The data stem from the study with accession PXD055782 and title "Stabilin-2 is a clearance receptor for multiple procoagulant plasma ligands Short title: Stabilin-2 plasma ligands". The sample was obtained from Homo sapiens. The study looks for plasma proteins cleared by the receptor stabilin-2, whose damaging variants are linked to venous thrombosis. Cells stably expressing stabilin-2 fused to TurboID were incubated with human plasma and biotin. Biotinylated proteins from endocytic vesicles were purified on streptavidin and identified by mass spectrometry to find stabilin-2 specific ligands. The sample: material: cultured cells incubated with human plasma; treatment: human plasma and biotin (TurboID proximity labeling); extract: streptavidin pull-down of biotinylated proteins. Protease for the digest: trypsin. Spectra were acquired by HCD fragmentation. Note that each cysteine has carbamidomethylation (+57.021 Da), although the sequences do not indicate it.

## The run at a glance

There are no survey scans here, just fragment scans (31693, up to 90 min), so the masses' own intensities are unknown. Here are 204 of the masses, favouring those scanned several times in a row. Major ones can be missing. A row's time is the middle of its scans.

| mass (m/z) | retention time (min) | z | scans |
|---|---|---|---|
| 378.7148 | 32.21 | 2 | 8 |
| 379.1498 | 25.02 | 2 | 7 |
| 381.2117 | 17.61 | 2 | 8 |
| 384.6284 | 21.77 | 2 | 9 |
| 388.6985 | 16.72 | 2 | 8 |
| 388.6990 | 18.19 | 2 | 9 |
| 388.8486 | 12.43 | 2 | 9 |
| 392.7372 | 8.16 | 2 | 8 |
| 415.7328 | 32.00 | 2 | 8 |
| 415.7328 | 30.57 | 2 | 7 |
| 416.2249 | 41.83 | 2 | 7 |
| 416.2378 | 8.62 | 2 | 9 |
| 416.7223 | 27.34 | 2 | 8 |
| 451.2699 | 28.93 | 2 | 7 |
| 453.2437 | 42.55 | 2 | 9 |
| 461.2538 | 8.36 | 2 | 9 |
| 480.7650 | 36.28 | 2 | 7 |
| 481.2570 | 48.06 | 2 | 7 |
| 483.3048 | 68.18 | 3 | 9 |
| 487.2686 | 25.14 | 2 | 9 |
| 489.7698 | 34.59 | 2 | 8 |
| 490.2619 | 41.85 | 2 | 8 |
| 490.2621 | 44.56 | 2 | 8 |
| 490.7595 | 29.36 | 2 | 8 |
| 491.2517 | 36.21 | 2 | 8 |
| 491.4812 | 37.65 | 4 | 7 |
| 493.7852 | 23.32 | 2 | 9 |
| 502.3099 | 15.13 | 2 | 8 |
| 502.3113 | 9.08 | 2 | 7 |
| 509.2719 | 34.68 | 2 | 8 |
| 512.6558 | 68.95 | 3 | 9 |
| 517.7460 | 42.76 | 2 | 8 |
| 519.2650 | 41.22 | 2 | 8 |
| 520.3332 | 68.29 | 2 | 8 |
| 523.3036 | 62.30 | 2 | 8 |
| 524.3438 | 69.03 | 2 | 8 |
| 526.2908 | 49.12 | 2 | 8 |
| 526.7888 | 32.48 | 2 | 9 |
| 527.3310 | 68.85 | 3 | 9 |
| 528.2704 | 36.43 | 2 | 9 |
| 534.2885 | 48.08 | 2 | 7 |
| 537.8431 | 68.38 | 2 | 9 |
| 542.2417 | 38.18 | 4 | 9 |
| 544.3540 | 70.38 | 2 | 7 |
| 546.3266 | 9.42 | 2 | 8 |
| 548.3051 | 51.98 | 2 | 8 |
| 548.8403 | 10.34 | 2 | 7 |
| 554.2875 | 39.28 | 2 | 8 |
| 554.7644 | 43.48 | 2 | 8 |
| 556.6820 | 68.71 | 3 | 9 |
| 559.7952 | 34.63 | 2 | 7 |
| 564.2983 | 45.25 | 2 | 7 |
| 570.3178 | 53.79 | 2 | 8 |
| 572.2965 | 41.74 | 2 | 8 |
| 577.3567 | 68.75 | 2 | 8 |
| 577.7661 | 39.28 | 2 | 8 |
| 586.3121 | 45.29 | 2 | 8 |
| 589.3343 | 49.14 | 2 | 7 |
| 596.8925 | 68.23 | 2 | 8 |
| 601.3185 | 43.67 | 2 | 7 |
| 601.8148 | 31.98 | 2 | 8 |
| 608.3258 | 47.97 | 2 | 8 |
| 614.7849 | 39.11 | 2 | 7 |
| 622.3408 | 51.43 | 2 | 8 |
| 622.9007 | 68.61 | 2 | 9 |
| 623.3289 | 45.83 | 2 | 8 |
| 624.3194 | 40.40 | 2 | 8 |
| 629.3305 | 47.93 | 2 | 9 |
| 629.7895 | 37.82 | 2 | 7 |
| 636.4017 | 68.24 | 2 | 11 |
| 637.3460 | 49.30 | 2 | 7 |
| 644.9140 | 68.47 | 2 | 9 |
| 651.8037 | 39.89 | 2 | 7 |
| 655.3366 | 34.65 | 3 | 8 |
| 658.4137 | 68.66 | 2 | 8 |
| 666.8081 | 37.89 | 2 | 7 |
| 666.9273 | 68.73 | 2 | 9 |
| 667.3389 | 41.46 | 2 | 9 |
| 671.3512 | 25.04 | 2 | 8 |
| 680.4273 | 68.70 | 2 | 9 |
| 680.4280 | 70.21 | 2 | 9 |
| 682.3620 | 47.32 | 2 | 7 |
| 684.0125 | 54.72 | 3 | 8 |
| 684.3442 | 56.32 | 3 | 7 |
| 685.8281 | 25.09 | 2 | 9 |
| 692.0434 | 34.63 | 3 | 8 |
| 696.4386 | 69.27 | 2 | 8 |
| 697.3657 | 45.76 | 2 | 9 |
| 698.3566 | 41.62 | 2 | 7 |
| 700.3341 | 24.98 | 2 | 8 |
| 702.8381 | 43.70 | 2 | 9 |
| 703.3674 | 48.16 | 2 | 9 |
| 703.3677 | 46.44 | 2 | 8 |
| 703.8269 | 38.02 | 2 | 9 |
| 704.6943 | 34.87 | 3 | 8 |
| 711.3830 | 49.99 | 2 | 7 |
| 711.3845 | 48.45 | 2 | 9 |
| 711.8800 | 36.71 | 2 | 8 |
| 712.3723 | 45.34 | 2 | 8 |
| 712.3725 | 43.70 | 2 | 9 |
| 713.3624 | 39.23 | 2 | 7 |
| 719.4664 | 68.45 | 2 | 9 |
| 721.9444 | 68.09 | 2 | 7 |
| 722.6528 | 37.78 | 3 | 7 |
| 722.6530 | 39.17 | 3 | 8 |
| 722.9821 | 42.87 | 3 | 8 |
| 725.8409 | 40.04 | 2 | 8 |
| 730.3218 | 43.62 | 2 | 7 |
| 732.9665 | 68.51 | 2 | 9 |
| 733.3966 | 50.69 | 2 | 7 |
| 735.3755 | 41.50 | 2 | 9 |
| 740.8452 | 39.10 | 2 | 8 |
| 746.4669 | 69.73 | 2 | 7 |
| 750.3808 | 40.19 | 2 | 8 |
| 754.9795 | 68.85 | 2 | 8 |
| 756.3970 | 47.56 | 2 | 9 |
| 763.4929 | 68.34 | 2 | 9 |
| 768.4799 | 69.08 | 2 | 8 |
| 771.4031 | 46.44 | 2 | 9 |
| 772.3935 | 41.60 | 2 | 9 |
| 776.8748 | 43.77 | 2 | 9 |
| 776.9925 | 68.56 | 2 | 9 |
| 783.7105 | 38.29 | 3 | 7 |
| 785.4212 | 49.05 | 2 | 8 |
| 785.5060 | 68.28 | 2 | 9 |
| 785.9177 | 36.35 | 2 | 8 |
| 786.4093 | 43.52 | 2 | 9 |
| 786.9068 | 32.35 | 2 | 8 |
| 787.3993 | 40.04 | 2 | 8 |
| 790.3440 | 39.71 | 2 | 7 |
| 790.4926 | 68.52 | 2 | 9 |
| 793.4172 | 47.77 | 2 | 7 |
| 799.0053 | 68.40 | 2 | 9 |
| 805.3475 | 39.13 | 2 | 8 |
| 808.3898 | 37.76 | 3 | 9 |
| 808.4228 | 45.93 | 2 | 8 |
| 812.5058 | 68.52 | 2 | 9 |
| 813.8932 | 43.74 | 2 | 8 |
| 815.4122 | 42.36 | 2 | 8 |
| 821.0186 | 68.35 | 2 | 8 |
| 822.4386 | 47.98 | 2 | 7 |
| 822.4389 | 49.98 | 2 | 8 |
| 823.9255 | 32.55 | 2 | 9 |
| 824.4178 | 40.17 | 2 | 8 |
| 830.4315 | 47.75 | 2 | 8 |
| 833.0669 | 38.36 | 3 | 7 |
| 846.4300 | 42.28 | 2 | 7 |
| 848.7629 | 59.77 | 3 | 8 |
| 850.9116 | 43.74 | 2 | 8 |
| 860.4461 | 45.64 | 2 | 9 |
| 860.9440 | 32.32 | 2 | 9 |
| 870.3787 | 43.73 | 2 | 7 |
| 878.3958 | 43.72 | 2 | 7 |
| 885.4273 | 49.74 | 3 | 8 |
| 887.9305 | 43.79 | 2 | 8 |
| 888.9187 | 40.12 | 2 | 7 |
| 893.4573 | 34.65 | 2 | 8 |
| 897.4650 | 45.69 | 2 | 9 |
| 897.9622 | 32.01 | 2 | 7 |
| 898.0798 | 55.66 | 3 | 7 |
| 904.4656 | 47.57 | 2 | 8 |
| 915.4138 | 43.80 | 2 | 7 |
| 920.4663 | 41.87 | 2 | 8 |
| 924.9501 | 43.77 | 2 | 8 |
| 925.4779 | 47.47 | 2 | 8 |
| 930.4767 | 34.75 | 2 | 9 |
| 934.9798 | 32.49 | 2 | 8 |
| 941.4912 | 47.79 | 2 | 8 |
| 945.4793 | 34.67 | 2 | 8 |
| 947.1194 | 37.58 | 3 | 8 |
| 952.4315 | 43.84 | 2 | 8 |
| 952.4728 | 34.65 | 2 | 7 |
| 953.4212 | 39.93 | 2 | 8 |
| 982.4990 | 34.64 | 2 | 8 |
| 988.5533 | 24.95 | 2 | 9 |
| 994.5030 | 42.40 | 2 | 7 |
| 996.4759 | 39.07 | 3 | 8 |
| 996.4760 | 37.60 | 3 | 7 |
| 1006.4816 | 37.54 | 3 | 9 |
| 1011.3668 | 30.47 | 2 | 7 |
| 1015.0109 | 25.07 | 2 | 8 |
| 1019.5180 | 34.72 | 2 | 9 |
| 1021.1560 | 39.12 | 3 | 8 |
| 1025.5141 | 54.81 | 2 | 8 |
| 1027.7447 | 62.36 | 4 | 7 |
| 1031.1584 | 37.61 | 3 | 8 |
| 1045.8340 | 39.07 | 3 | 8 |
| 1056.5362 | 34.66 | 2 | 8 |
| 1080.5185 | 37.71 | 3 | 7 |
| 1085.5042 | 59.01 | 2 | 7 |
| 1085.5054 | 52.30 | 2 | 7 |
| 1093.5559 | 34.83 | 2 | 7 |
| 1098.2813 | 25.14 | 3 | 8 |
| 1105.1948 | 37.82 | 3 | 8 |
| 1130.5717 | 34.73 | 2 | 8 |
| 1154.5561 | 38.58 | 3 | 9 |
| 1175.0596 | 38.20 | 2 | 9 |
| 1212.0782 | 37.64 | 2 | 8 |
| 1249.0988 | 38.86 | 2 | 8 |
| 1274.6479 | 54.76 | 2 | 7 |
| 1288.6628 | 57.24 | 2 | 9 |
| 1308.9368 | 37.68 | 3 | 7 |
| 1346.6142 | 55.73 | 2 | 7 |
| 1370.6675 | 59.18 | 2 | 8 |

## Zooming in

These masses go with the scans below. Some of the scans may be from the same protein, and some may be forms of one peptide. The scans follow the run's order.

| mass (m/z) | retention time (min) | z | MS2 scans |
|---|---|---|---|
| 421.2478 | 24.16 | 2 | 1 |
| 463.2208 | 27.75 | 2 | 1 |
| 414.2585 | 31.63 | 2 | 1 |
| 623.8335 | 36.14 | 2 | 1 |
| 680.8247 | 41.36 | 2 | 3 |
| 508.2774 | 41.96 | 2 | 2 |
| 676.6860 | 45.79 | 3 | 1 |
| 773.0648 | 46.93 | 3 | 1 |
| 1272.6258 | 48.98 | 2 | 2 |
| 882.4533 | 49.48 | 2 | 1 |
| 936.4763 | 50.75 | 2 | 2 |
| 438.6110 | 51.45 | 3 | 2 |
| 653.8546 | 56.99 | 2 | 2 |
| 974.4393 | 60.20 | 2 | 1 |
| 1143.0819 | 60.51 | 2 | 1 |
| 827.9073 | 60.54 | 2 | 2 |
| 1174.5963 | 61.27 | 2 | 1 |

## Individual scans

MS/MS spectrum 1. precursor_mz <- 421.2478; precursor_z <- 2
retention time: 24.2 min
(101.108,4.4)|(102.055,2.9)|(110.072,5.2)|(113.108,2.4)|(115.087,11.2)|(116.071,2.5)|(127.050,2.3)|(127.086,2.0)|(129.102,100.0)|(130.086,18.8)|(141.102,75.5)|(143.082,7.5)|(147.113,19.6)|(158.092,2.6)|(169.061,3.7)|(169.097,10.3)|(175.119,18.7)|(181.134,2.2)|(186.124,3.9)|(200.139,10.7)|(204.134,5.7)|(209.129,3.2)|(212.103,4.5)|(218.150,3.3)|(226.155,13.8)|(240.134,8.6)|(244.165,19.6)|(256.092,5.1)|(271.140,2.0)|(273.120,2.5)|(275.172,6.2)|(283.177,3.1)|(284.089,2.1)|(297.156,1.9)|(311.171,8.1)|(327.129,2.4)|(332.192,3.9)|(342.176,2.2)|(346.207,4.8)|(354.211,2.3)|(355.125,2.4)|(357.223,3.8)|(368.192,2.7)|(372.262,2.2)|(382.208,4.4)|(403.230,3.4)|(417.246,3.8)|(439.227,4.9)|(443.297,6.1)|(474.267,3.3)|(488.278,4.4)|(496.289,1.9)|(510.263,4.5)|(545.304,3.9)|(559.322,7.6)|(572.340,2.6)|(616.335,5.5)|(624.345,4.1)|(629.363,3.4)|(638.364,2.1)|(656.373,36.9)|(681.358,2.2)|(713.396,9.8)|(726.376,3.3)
What each peak is: 129.102 [y1-H2O], 147.113 [y1], 130.086 [y1-NH3], 226.155 [b2], 713.396 [y6], 275.172 [y2], 616.335 [y5], 101.108 [a1], 488.278 [y4], 209.129 [b2-NH3], 354.211 [b3]
Potential peptides:
* KPQVNQK | likely
* RELPAAGK | long shot
* KPQLNNK | long shot

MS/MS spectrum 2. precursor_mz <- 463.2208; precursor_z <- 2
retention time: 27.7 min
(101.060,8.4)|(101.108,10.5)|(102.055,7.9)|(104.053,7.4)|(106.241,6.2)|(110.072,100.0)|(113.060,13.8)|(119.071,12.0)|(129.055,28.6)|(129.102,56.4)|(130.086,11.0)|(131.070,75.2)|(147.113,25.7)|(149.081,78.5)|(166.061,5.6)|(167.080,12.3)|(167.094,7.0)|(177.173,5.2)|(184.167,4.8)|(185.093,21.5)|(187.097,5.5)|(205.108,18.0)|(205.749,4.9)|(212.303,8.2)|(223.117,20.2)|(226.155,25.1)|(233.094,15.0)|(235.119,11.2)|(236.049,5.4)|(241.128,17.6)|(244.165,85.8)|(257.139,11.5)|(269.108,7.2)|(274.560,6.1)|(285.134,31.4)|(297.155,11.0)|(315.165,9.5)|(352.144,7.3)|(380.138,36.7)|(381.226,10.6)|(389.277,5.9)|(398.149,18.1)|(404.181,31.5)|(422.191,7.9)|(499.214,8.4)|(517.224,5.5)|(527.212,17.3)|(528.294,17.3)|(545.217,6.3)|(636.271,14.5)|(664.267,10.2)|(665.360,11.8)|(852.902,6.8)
What each peak is: 110.072 [H immonium], 244.165 [y2], 129.102 [y1-H2O], 380.138 [b3-H2O], 147.113 [y1], 226.155 [y2-H2O], 398.149 [b3], 528.294 [y4], 527.212 [b4-H2O], 233.094 [a2], 130.086 [y1-NH3], 381.226 [y3], 101.108 [K immonium], 664.267 [b5-H2O], 422.191 [int(HFH)], 102.055 [a1], 104.053 [M immonium], 545.217 [b4], 517.224 [a4]
Potential peptides:
* EMHFHPK | near certain

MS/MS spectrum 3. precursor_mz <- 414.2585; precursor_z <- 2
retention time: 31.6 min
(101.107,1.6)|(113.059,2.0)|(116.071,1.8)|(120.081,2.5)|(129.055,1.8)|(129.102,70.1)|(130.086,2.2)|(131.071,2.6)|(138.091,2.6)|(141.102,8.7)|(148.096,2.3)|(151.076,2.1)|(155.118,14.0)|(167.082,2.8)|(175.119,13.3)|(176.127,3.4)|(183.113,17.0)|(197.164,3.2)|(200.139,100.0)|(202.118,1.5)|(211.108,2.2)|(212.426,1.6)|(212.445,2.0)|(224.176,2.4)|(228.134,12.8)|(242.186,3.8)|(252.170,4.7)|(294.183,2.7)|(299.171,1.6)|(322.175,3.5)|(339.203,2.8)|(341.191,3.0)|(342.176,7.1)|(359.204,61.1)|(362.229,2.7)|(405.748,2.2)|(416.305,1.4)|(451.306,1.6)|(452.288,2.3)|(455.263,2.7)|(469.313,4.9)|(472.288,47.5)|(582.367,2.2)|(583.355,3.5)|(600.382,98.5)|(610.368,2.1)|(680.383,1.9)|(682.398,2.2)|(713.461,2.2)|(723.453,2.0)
What each peak is: 200.139 [a2], 600.382 [y5], 359.204 [y3], 472.288 [y4], 175.119 [y1], 228.134 [b2], 342.176 [y3-NH3], 469.313 [b4], 242.186 [int(IK)], 583.355 [y5-NH3], 341.191 [y3-H2O], 339.203 [b3-NH3], 455.263 [y4-NH3], 452.288 [b4-NH3], 713.461 [y6], 211.108 [b2-NH3], 405.748 [parent-NH3++], 582.367 [y5-H2O], 101.107 [K immonium], 451.306 [b4-H2O]
Potential peptides:
* NIKIPSR | near certain

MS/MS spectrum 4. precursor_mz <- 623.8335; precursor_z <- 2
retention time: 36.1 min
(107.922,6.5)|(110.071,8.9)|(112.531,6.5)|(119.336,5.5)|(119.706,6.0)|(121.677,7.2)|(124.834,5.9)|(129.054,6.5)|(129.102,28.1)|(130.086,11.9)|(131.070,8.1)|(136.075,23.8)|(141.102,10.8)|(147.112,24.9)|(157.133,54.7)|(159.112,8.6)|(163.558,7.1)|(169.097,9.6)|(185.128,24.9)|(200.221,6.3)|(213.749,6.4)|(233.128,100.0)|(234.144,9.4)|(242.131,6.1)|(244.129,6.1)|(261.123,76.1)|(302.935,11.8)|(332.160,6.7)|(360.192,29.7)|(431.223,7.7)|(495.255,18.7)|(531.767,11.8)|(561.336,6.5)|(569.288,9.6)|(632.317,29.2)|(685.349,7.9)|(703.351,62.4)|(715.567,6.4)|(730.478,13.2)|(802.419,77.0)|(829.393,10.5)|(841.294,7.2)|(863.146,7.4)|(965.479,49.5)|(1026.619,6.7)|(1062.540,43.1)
What each peak is: 233.128 [int(PY-CO)], 802.419 [y7], 261.123 [int(PY)], 703.351 [y6], 157.133 [a2], 965.479 [y8], 1062.540 [y9], 360.192 [int(PYV)], 632.317 [y5], 129.102 [y1-H2O], 185.128 [b2], 147.112 [y1], 136.075 [Y immonium], 495.255 [y4], 130.086 [y1-NH3], 531.767 [y9++], 141.102 [int(AP-CO)], 169.097 [int(AP)], 234.144 [y2], 110.071 [H immonium], 332.160 [int(APY)]
Potential peptides:
* IAPYVAHNFSK | near certain

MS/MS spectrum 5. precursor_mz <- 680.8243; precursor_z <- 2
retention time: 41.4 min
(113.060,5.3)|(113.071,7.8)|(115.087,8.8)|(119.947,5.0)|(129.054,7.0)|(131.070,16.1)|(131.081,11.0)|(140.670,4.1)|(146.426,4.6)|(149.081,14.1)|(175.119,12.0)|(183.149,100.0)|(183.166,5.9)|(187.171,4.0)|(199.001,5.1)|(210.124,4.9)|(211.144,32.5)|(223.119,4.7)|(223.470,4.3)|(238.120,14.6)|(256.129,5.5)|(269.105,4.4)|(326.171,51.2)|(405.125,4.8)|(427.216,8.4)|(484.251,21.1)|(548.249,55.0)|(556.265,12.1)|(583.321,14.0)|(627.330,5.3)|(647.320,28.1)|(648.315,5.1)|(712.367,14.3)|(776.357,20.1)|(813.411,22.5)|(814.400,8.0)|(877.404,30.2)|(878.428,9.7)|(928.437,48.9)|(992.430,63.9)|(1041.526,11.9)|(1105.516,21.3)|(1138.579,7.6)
What each peak is: 992.430 [y8], 548.249 [y4], 326.171 [int(PLD)], 928.437 [y8-CH4SO], 877.404 [y7], 647.320 [y5], 813.411 [y7-CH4SO], 1105.516 [y9], 484.251 [y4-CH4SO], 776.357 [y6], 238.120 [b3-H2O], 583.321 [y5-CH4SO], 175.119 [y1], 131.081 [a2], 427.216 [int(TPLD)], 256.129 [b3]
Potential peptides:
* GTPLDTEVPM(ox)ER | near certain

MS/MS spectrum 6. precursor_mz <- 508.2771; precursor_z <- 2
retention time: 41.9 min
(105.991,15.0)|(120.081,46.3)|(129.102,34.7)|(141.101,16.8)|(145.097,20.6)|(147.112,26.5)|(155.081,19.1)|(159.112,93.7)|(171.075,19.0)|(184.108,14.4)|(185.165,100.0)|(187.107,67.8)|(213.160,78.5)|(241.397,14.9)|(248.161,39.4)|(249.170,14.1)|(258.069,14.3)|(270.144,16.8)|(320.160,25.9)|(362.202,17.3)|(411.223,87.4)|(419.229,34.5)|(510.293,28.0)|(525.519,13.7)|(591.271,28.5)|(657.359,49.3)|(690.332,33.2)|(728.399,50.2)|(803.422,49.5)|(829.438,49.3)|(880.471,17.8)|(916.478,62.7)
What each peak is: 159.112 [a2], 411.223 [y3], 187.107 [b2], 916.478 [y8], 728.399 [y6], 657.359 [y5], 829.438 [y7], 120.081 [F immonium], 248.161 [y2], 129.102 [y1-H2O], 419.229 [int(TAFV)], 510.293 [y4], 147.112 [y1], 320.160 [int(TAF)], 270.144 [b3-H2O]
Potential peptides:
* VSTAFVYTK | near certain

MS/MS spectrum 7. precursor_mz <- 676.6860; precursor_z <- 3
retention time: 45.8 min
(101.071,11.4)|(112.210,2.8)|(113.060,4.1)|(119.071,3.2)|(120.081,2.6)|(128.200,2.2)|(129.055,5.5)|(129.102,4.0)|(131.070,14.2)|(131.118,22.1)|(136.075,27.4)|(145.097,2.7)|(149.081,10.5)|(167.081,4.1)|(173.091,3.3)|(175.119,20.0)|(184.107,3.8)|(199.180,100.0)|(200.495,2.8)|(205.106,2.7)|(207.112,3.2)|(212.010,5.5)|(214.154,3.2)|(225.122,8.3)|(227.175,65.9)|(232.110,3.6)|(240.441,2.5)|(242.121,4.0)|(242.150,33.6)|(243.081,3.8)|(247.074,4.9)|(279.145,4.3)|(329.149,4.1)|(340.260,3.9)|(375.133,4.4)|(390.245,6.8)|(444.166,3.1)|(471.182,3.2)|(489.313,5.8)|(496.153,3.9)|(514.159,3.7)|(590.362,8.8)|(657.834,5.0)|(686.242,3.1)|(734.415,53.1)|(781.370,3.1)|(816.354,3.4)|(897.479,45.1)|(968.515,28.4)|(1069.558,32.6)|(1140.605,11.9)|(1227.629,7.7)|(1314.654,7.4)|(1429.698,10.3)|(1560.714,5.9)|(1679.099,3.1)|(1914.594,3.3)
What each peak is: 199.180 [a2], 227.175 [b2], 734.415 [y7], 897.479 [y8], 242.150 [int(LQ)], 1069.558 [y10], 968.515 [y9], 136.075 [Y immonium], 175.119 [y1], 1140.605 [y11], 101.071 [Q immonium], 1429.698 [y14], 590.362 [y5], 1227.629 [y12], 1314.654 [y13], 390.245 [y3], 1560.714 [y15], 489.313 [y4], 657.834 [y13++], 247.074 [int(MD)], 375.133 [int(QMD)], 340.260 [b3], 173.091 [int(AT)], 214.154 [int(LQ-CO)], 145.097 [int(AT-CO)]
Potential peptides:
* LLLQMDSSATAYGSTVSKR | near certain

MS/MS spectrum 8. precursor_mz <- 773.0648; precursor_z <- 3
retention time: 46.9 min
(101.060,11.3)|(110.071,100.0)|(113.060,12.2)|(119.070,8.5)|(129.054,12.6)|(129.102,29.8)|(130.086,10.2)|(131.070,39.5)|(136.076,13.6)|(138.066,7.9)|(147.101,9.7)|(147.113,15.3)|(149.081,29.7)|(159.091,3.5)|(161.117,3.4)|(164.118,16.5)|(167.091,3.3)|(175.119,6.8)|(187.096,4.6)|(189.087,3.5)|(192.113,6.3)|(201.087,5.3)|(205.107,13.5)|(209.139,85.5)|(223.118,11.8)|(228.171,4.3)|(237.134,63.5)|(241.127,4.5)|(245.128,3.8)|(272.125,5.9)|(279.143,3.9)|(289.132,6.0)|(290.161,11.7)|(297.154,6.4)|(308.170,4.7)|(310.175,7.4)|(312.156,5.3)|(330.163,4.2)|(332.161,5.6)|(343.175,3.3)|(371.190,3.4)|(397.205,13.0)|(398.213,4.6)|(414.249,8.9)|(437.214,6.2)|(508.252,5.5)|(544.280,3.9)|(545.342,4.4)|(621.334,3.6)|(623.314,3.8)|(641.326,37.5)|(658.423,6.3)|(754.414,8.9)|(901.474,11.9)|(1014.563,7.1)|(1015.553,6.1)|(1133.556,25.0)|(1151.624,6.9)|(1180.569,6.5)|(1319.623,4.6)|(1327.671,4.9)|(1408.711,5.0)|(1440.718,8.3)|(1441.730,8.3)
What each peak is: 110.071 [H immonium], 209.139 [a2], 237.134 [b2], 641.326 [y5], 129.102 [y1-H2O], 147.113 [y1], 136.076 [Y immonium], 397.205 [y3], 901.474 [y7], 290.161 [b3-H2O], 130.086 [y1-NH3], 754.414 [y6], 119.070 [b2++], 310.175 [y2], 1014.563 [y8], 1151.624 [y9], 437.214 [b4], 289.132 [int(CK)], 272.125 [int(AEA)], 332.161 [int(PFS)], 508.252 [b5], 201.087 [int(AE)], 1408.711 [y11], 308.170 [b3], 544.280 [y4], 623.314 [y5-H2O], 245.128 [int(PF)], 621.334 [b6], 371.190 [int(VAEA)]
Potential peptides:
* HVAEAICKEQHLFLPFSYK | near certain

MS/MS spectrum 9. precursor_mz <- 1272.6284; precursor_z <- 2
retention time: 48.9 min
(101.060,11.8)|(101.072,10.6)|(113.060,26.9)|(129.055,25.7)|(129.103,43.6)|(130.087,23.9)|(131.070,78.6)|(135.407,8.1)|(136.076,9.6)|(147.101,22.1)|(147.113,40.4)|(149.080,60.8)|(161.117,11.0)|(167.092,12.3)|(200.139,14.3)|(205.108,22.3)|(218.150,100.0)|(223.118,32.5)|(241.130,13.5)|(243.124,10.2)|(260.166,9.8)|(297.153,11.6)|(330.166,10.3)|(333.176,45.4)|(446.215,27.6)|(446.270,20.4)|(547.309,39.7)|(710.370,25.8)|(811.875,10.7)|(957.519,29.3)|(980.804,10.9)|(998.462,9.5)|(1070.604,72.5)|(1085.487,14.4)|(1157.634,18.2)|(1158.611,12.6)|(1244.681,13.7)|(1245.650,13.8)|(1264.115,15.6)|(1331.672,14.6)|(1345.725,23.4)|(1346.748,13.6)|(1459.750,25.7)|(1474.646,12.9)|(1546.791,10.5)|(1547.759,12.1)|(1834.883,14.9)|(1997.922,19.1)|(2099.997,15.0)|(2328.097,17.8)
What each peak is: 218.150 [y2], 1070.604 [b10], 333.176 [y3], 129.103 [y1-H2O], 147.113 [y1], 547.309 [y5], 957.519 [b9], 446.215 [b4], 710.370 [y6], 1459.750 [b14], 130.087 [y1-NH3], 1997.922 [b18], 1157.634 [b11], 1264.115 [parent-NH3++], 1834.883 [b17], 1085.487 [y9], 200.139 [y2-H2O], 1474.646 [y13], 101.072 [Q immonium], 1546.791 [b15], 330.166 [int(TLD)], 136.076 [Y immonium], 998.462 [y8]
Potential peptides:
* GMTRPLSTLISSSQSCQYTLDAK | near certain

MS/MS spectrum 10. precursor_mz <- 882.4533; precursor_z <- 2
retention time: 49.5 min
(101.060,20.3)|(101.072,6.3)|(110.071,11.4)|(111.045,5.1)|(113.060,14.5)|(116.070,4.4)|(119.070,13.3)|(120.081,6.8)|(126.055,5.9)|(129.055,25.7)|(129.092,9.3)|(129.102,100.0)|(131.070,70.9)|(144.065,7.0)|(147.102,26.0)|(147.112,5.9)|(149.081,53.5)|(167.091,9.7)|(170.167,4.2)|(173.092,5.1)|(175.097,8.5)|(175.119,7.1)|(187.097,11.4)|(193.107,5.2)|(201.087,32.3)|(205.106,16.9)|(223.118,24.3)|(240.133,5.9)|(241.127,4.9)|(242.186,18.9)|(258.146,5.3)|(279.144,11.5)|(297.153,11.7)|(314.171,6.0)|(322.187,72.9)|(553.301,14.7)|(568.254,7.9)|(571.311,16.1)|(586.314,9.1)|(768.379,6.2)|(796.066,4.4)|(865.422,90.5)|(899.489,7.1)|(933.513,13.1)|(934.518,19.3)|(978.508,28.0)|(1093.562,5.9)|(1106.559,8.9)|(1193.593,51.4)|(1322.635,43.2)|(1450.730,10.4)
What each peak is: 865.422 [y7], 322.187 [y2], 1193.593 [y10], 1322.635 [y11], 201.087 [b2], 978.508 [y8], 242.186 [int(LK)], 571.311 [b5], 553.301 [b5-H2O], 1450.730 [y12], 1106.559 [y9], 568.254 [y4], 899.489 [b8], 175.119 [y1], 120.081 [F immonium], 101.072 [Q immonium], 768.379 [y6], 314.171 [b3], 240.133 [int(KE-H2O)], 258.146 [int(KE)], 173.092 [a2]
Potential peptides:
* EALKESQLPTVMDFR | near certain

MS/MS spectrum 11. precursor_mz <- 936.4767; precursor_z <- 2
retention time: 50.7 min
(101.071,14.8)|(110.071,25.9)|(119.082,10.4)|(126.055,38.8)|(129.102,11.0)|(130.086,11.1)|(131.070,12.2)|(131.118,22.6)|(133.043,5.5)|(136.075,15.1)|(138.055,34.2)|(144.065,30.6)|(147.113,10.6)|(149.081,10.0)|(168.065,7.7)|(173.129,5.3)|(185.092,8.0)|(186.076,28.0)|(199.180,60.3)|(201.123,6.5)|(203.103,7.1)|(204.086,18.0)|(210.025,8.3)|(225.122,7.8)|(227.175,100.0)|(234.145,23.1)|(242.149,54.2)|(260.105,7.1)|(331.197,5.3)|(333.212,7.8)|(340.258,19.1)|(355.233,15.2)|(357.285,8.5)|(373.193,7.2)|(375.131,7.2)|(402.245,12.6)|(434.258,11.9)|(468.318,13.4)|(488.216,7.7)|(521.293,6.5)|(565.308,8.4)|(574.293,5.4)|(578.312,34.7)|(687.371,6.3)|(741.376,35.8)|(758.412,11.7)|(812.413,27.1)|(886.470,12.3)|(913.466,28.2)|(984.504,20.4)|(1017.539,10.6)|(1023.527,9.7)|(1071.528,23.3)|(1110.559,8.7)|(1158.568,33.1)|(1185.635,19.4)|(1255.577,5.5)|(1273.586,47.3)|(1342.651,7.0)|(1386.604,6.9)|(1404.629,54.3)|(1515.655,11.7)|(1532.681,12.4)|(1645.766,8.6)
Compared with scan 7, the neutral mass is about 156.10 Da lighter. The peaks in common include scan 7's b2 and b3. Moved by the same mass: that scan's y3 to 234.145 (y2 here), y4 to 333.212 (y3 here), y5 to 434.258 (y4 here), y7 to 578.312 (y6 here), y8 to 741.376 (y7 here).
What each peak is: 227.175 [b2], 199.180 [a2], 1404.629 [y14], 242.149 [int(LQ)], 1273.586 [y13], 741.376 [y7], 578.312 [y6], 1158.568 [y12], 913.466 [y9], 812.413 [y8], 1071.528 [y11], 234.145 [y2], 984.504 [y10], 340.258 [b3], 355.233 [int(LLQ)], 136.075 [Y immonium], 101.071 [Q immonium], 468.318 [b4], 1532.681 [y15], 434.258 [y4], 1515.655 [y15-NH3], 130.086 [y1-NH3], 129.102 [y1-H2O], 147.113 [y1], 1645.766 [y16], 333.212 [y3], 488.216 [int(LQMD)], 375.131 [int(QMD)], 373.193 [int(LQM)], 260.105 [int(QM)], 1386.604 [y14-H2O], 201.123 [int(TV)], 521.293 [y5], 1255.577 [y13-H2O], 173.129 [int(TV-CO)]
Potential peptides:
* LLLQMDSSATAYGSTVSK | near certain

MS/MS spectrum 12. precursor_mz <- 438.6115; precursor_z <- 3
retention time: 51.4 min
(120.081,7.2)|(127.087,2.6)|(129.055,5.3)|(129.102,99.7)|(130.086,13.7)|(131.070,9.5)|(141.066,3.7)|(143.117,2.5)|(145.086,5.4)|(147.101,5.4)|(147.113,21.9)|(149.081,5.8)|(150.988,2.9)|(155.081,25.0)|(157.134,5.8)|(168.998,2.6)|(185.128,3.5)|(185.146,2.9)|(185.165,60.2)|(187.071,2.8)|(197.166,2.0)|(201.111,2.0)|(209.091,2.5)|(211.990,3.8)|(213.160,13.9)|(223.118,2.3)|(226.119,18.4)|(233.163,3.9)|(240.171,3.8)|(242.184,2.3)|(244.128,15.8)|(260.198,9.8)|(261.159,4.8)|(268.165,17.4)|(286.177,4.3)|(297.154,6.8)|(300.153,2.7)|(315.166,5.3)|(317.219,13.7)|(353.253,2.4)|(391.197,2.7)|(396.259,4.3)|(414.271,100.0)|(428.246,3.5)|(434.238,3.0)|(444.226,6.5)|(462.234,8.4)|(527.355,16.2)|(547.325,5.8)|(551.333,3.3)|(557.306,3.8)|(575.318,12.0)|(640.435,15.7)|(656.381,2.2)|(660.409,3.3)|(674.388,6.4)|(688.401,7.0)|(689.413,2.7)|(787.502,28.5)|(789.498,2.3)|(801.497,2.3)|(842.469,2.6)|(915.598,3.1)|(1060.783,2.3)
What each peak is: 414.271 [y4], 129.102 [y1-H2O], 185.165 [a2], 787.502 [y7], 155.081 [int(PG)], 147.113 [y1], 268.165 [int(IPG)], 527.355 [y5], 244.128 [int(DK)], 640.435 [y6], 213.160 [b2], 317.219 [y3], 130.086 [y1-NH3], 260.198 [y2], 462.234 [int(ADKF)], 120.081 [F immonium], 674.388 [b6], 157.134 [int(LA-CO)], 315.166 [int(ADK)], 261.159 [int(FI)], 396.259 [y4-H2O], 233.163 [int(FI-CO)], 185.128 [int(LA)], 551.333 [y10++], 915.598 [y8], 187.071 [int(AD)], 391.197 [int(DKF)], 300.153 [int(LAD)], 127.087 [int(PG-CO)], 242.184 [y2-H2O], 656.381 [b6-H2O]
Potential peptides:
* VLADKFIIPGLK | near certain

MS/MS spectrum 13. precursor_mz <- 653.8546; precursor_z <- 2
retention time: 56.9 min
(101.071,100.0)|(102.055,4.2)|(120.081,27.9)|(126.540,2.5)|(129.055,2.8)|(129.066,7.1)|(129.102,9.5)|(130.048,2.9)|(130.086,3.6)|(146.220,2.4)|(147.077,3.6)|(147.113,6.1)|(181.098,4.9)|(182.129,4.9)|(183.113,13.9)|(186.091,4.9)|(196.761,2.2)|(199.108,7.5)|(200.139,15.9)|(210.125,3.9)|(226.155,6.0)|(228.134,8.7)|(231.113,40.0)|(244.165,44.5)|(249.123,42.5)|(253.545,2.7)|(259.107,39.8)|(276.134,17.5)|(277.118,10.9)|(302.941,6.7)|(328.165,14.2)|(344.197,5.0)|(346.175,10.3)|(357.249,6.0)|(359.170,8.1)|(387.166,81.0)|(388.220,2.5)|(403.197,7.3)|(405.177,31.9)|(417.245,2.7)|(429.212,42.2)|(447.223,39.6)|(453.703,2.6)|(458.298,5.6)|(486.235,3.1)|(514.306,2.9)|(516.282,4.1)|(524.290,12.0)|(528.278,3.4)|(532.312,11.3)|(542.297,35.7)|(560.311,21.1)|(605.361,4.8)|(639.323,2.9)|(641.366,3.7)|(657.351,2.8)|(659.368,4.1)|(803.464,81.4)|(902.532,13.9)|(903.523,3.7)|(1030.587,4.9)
What each peak is: 101.071 [Q immonium], 803.464 [y7], 387.166 [b3-H2O], 244.165 [y2], 249.123 [a2], 259.107 [b2-H2O], 447.223 [int(PTFT)], 405.177 [b3], 120.081 [F immonium], 560.311 [int(PTFTI)], 276.134 [int(FQ)], 200.139 [int(QV-CO)], 328.165 [int(PTF-H2O)], 902.532 [y8], 277.118 [b2], 346.175 [int(PTF)], 129.102 [y1-H2O], 228.134 [int(QV)], 199.108 [int(PT)], 147.113 [y1], 226.155 [y2-H2O], 357.249 [y3], 458.298 [y4], 1030.587 [y9], 181.098 [int(PT-H2O)], 605.361 [y5], 102.055 [a1], 130.086 [y1-NH3], 486.235 [b4-H2O]
Potential peptides:
* EFQVPTFTIPK | near certain

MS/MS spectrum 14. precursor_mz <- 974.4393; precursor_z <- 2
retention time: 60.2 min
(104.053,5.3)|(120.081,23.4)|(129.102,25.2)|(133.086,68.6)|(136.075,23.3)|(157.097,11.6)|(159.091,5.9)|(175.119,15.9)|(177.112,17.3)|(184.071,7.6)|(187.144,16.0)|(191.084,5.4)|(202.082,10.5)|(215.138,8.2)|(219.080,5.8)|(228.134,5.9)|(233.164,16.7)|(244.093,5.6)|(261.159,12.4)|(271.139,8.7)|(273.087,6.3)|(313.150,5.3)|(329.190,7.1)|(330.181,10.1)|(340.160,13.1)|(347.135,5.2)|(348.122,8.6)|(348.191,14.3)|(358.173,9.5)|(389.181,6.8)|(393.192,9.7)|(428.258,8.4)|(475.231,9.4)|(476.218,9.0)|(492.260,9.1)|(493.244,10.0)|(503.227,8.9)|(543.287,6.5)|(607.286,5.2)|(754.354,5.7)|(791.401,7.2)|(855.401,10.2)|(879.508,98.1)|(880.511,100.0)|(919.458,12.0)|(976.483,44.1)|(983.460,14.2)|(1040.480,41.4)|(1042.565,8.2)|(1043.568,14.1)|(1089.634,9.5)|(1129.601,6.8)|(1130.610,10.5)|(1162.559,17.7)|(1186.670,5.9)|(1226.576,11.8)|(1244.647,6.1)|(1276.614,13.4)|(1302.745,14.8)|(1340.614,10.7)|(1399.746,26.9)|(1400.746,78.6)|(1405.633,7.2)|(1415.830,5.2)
What each peak is: 976.483 [y10-CH4SO], 1040.480 [y10], 120.081 [F immonium], 1162.559 [y11-CH4SO], 233.164 [a2], 175.119 [y1], 348.191 [b3], 983.460 [y9], 1276.614 [y12-CH4SO], 261.159 [b2], 919.458 [y9-CH4SO], 1340.614 [y12], 855.401 [y7], 330.181 [b3-H2O], 393.192 [y3], 475.231 [y4-NH3], 492.260 [y4], 348.122 [int(SME)], 428.258 [y4-CH4SO], 791.401 [y7-CH4SO], 329.190 [y3-CH4SO], 543.287 [y5-CH4SO], 159.091 [W immonium], 754.354 [y6], 104.053 [M immonium], 607.286 [y5]
Potential peptides:
* LFSMENWGGATFDVAM(ox)R | near certain

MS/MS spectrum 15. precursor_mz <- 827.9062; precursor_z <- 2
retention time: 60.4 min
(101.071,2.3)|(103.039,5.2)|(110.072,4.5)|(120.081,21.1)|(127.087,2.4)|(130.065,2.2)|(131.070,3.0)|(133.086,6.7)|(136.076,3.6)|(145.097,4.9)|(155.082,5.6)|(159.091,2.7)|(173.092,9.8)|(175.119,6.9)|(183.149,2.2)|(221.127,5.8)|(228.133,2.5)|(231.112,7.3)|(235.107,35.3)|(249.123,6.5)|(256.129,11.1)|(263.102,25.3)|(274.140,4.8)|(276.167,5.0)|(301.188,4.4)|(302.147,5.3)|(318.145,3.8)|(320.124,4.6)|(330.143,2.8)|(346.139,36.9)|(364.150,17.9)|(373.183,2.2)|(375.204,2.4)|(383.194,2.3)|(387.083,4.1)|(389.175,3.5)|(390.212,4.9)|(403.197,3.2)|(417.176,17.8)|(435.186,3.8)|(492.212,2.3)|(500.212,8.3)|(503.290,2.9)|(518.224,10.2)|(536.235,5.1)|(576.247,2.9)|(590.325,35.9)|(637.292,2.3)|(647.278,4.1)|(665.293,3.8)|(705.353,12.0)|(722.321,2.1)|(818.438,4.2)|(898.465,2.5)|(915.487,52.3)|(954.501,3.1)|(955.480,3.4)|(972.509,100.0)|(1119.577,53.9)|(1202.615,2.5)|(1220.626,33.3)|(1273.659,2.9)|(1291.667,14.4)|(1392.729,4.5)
What each peak is: 972.509 [y9], 1119.577 [y10], 915.487 [y8], 346.139 [b3-H2O], 590.325 [y5], 235.107 [a2], 1220.626 [y11], 263.102 [b2], 120.081 [F immonium], 364.150 [b3], 417.176 [b4-H2O], 1291.667 [y12], 705.353 [y6], 256.129 [int(TAT-H2O)], 518.224 [b5-H2O], 173.092 [int(TA)], 231.112 [int(FT-H2O)], 175.119 [y1], 249.123 [int(FT)], 221.127 [int(FT-CO)], 155.082 [int(GP)], 302.147 [int(FGP)], 536.235 [b5], 276.167 [y2], 145.097 [int(TA-CO)], 390.212 [y3], 274.140 [int(TAT)], 818.438 [y7], 665.293 [b6-H2O], 435.186 [b4], 955.480 [y9-NH3], 403.197 [int(TFGP)], 954.501 [y9-H2O], 1273.659 [y12-H2O], 503.290 [y4], 228.133 [int(LN)], 1202.615 [y11-H2O], 898.465 [y8-NH3], 127.087 [int(GP-CO)], 383.194 [int(GPLD)], 373.183 [y3-NH3], 722.321 [b7-H2O]
Potential peptides:
* DFTATFGPLDSLNTR | near certain

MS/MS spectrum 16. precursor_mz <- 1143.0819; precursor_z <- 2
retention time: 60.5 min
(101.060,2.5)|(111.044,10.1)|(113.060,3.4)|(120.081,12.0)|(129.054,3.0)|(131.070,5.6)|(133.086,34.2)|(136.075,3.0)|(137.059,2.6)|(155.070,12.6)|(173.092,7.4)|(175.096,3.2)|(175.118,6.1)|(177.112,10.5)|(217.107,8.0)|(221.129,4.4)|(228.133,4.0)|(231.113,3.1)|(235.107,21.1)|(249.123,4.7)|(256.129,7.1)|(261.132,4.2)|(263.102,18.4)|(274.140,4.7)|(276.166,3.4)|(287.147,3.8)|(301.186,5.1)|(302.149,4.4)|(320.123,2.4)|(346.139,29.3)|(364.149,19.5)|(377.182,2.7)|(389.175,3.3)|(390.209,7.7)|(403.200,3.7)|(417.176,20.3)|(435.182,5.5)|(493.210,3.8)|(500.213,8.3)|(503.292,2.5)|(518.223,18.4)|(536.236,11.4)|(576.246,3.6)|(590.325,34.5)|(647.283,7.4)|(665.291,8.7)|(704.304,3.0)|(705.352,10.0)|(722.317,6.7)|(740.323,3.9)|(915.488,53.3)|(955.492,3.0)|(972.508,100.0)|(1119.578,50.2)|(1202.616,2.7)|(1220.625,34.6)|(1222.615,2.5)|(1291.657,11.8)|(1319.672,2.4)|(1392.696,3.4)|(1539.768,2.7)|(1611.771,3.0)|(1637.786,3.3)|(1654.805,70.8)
Compared with scan 15, this peptide measures about 630.35 Da heavier. Recurring here: scan 15's y4, y5, y6, y8, y9, y10, y11 and y12.
What each peak is: 972.508 [y9], 1654.805 [y15], 915.488 [y8], 1119.578 [y10], 1220.625 [y11], 590.325 [y5], 346.139 [int(DFT-H2O)], 235.107 [int(DF-CO)], 364.149 [int(DFT)], 263.102 [int(DF)], 120.081 [F immonium], 1291.657 [y12], 705.352 [y6], 390.209 [y3], 173.092 [int(TA)], 256.129 [int(TAT-H2O)], 175.118 [y1], 274.140 [int(TAT)], 249.123 [int(FT)], 302.149 [int(FGP)], 221.129 [int(FT-CO)], 228.133 [int(LN)], 403.200 [int(TFGP)], 276.166 [y2], 1637.786 [y15-NH3], 231.113 [int(FT-H2O)], 1202.616 [y11-H2O], 377.182 [int(ATFG)], 1539.768 [y14], 503.292 [y4]
Potential peptides:
* FAHFKDFTATFGPLDSLNTR | very likely

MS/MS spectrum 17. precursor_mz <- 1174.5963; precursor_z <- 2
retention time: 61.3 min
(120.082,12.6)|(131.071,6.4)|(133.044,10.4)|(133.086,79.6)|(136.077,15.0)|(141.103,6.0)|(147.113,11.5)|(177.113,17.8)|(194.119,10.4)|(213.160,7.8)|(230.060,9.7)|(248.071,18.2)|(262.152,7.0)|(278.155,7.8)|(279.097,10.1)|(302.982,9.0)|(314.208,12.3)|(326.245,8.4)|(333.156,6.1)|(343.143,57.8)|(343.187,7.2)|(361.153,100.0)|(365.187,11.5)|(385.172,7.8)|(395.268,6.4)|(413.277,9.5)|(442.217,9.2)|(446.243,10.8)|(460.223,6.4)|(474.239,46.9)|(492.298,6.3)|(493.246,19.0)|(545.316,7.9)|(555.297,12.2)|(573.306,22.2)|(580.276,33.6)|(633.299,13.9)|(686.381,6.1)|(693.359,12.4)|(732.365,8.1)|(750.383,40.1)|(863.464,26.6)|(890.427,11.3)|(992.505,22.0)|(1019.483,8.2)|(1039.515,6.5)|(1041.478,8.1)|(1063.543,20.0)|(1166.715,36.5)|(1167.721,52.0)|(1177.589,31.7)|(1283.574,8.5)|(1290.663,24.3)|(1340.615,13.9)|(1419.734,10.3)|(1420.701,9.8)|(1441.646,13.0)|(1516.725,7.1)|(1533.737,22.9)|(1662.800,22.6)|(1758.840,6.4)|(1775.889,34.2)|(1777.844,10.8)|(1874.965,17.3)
What each peak is: 361.153 [b3], 343.143 [b3-H2O], 474.239 [b4], 750.383 [y8], 1775.889 [y17], 580.276 [y6], 1177.589 [y12], 863.464 [y9], 1290.663 [y13], 1533.737 [y15], 1662.800 [y16], 573.306 [b5], 992.505 [y10], 1063.543 [y11], 493.246 [y5], 248.071 [b2], 1874.965 [y18], 693.359 [y7], 314.208 [int(SLL)], 555.297 [b5-H2O], 147.113 [y1], 365.187 [y3], 446.243 [a4], 133.044 [a1], 1419.734 [y14], 230.060 [b2-H2O], 413.277 [int(SLLV)], 326.245 [int(LLV)], 1041.478 [b9-NH3], 732.365 [y8-H2O], 213.160 [int(LV)], 278.155 [y2], 1516.725 [y15-NH3], 1758.840 [y17-NH3], 686.381 [b6], 333.156 [a3]
Potential peptides:
* CSLLVLENELNAELGLSGASMK | near certain

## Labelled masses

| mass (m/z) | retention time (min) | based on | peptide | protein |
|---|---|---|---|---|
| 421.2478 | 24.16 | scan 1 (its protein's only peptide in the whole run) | KPQVNQK (uncertain) | MED12, if the peptide is right (rests on one peptide) |
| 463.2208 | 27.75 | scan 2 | EMHFHPK | PC |
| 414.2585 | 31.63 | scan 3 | NIKIPSR | APOB |
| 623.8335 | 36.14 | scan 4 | IAPYVAHNFSK | PC |
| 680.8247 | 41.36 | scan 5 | GTPLDTEVPM(ox)ER | PC |
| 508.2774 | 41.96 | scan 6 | VSTAFVYTK | APOB |
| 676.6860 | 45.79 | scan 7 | LLLQMDSSATAYGSTVSKR | APOB |
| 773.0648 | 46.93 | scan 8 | HVAEAICKEQHLFLPFSYK | APOB |
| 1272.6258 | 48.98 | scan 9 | GMTRPLSTLISSSQSCQYTLDAK | APOB |
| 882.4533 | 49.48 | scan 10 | EALKESQLPTVMDFR | APOB |
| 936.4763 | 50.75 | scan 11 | LLLQMDSSATAYGSTVSK | APOB |
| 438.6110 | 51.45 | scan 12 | VLADKFIIPGLK | APOB |
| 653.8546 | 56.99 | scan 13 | EFQVPTFTIPK | APOB |
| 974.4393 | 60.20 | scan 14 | LFSMENWGGATFDVAM(ox)R | PC |
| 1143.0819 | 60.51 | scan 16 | FAHFKDFTATFGPLDSLNTR | PC |
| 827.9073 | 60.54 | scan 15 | DFTATFGPLDSLNTR | PC |
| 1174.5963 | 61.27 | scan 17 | CSLLVLENELNAELGLSGASMK | APOB |

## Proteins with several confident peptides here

- Scans 2, 4, 5, 14, 15 and 16: 6 peptides of Pyruvate carboxylase, mitochondrial (PC, P11498). These scans cover residues 590-617, 819-830, 1017-1036 and 1097-1103 of its 1178 residues.
- Scans 3, 6, 7, 8, 9, 10, 11, 12, 13 and 17: 10 peptides of Apolipoprotein B-100 (APOB, P04114). These scans cover residues 230-252, 255-273, 617-631, 1146-1164, 1334-1344, 1662-1683, 2638-2644, 3704-3712 and 3725-3736 of its 4563 residues.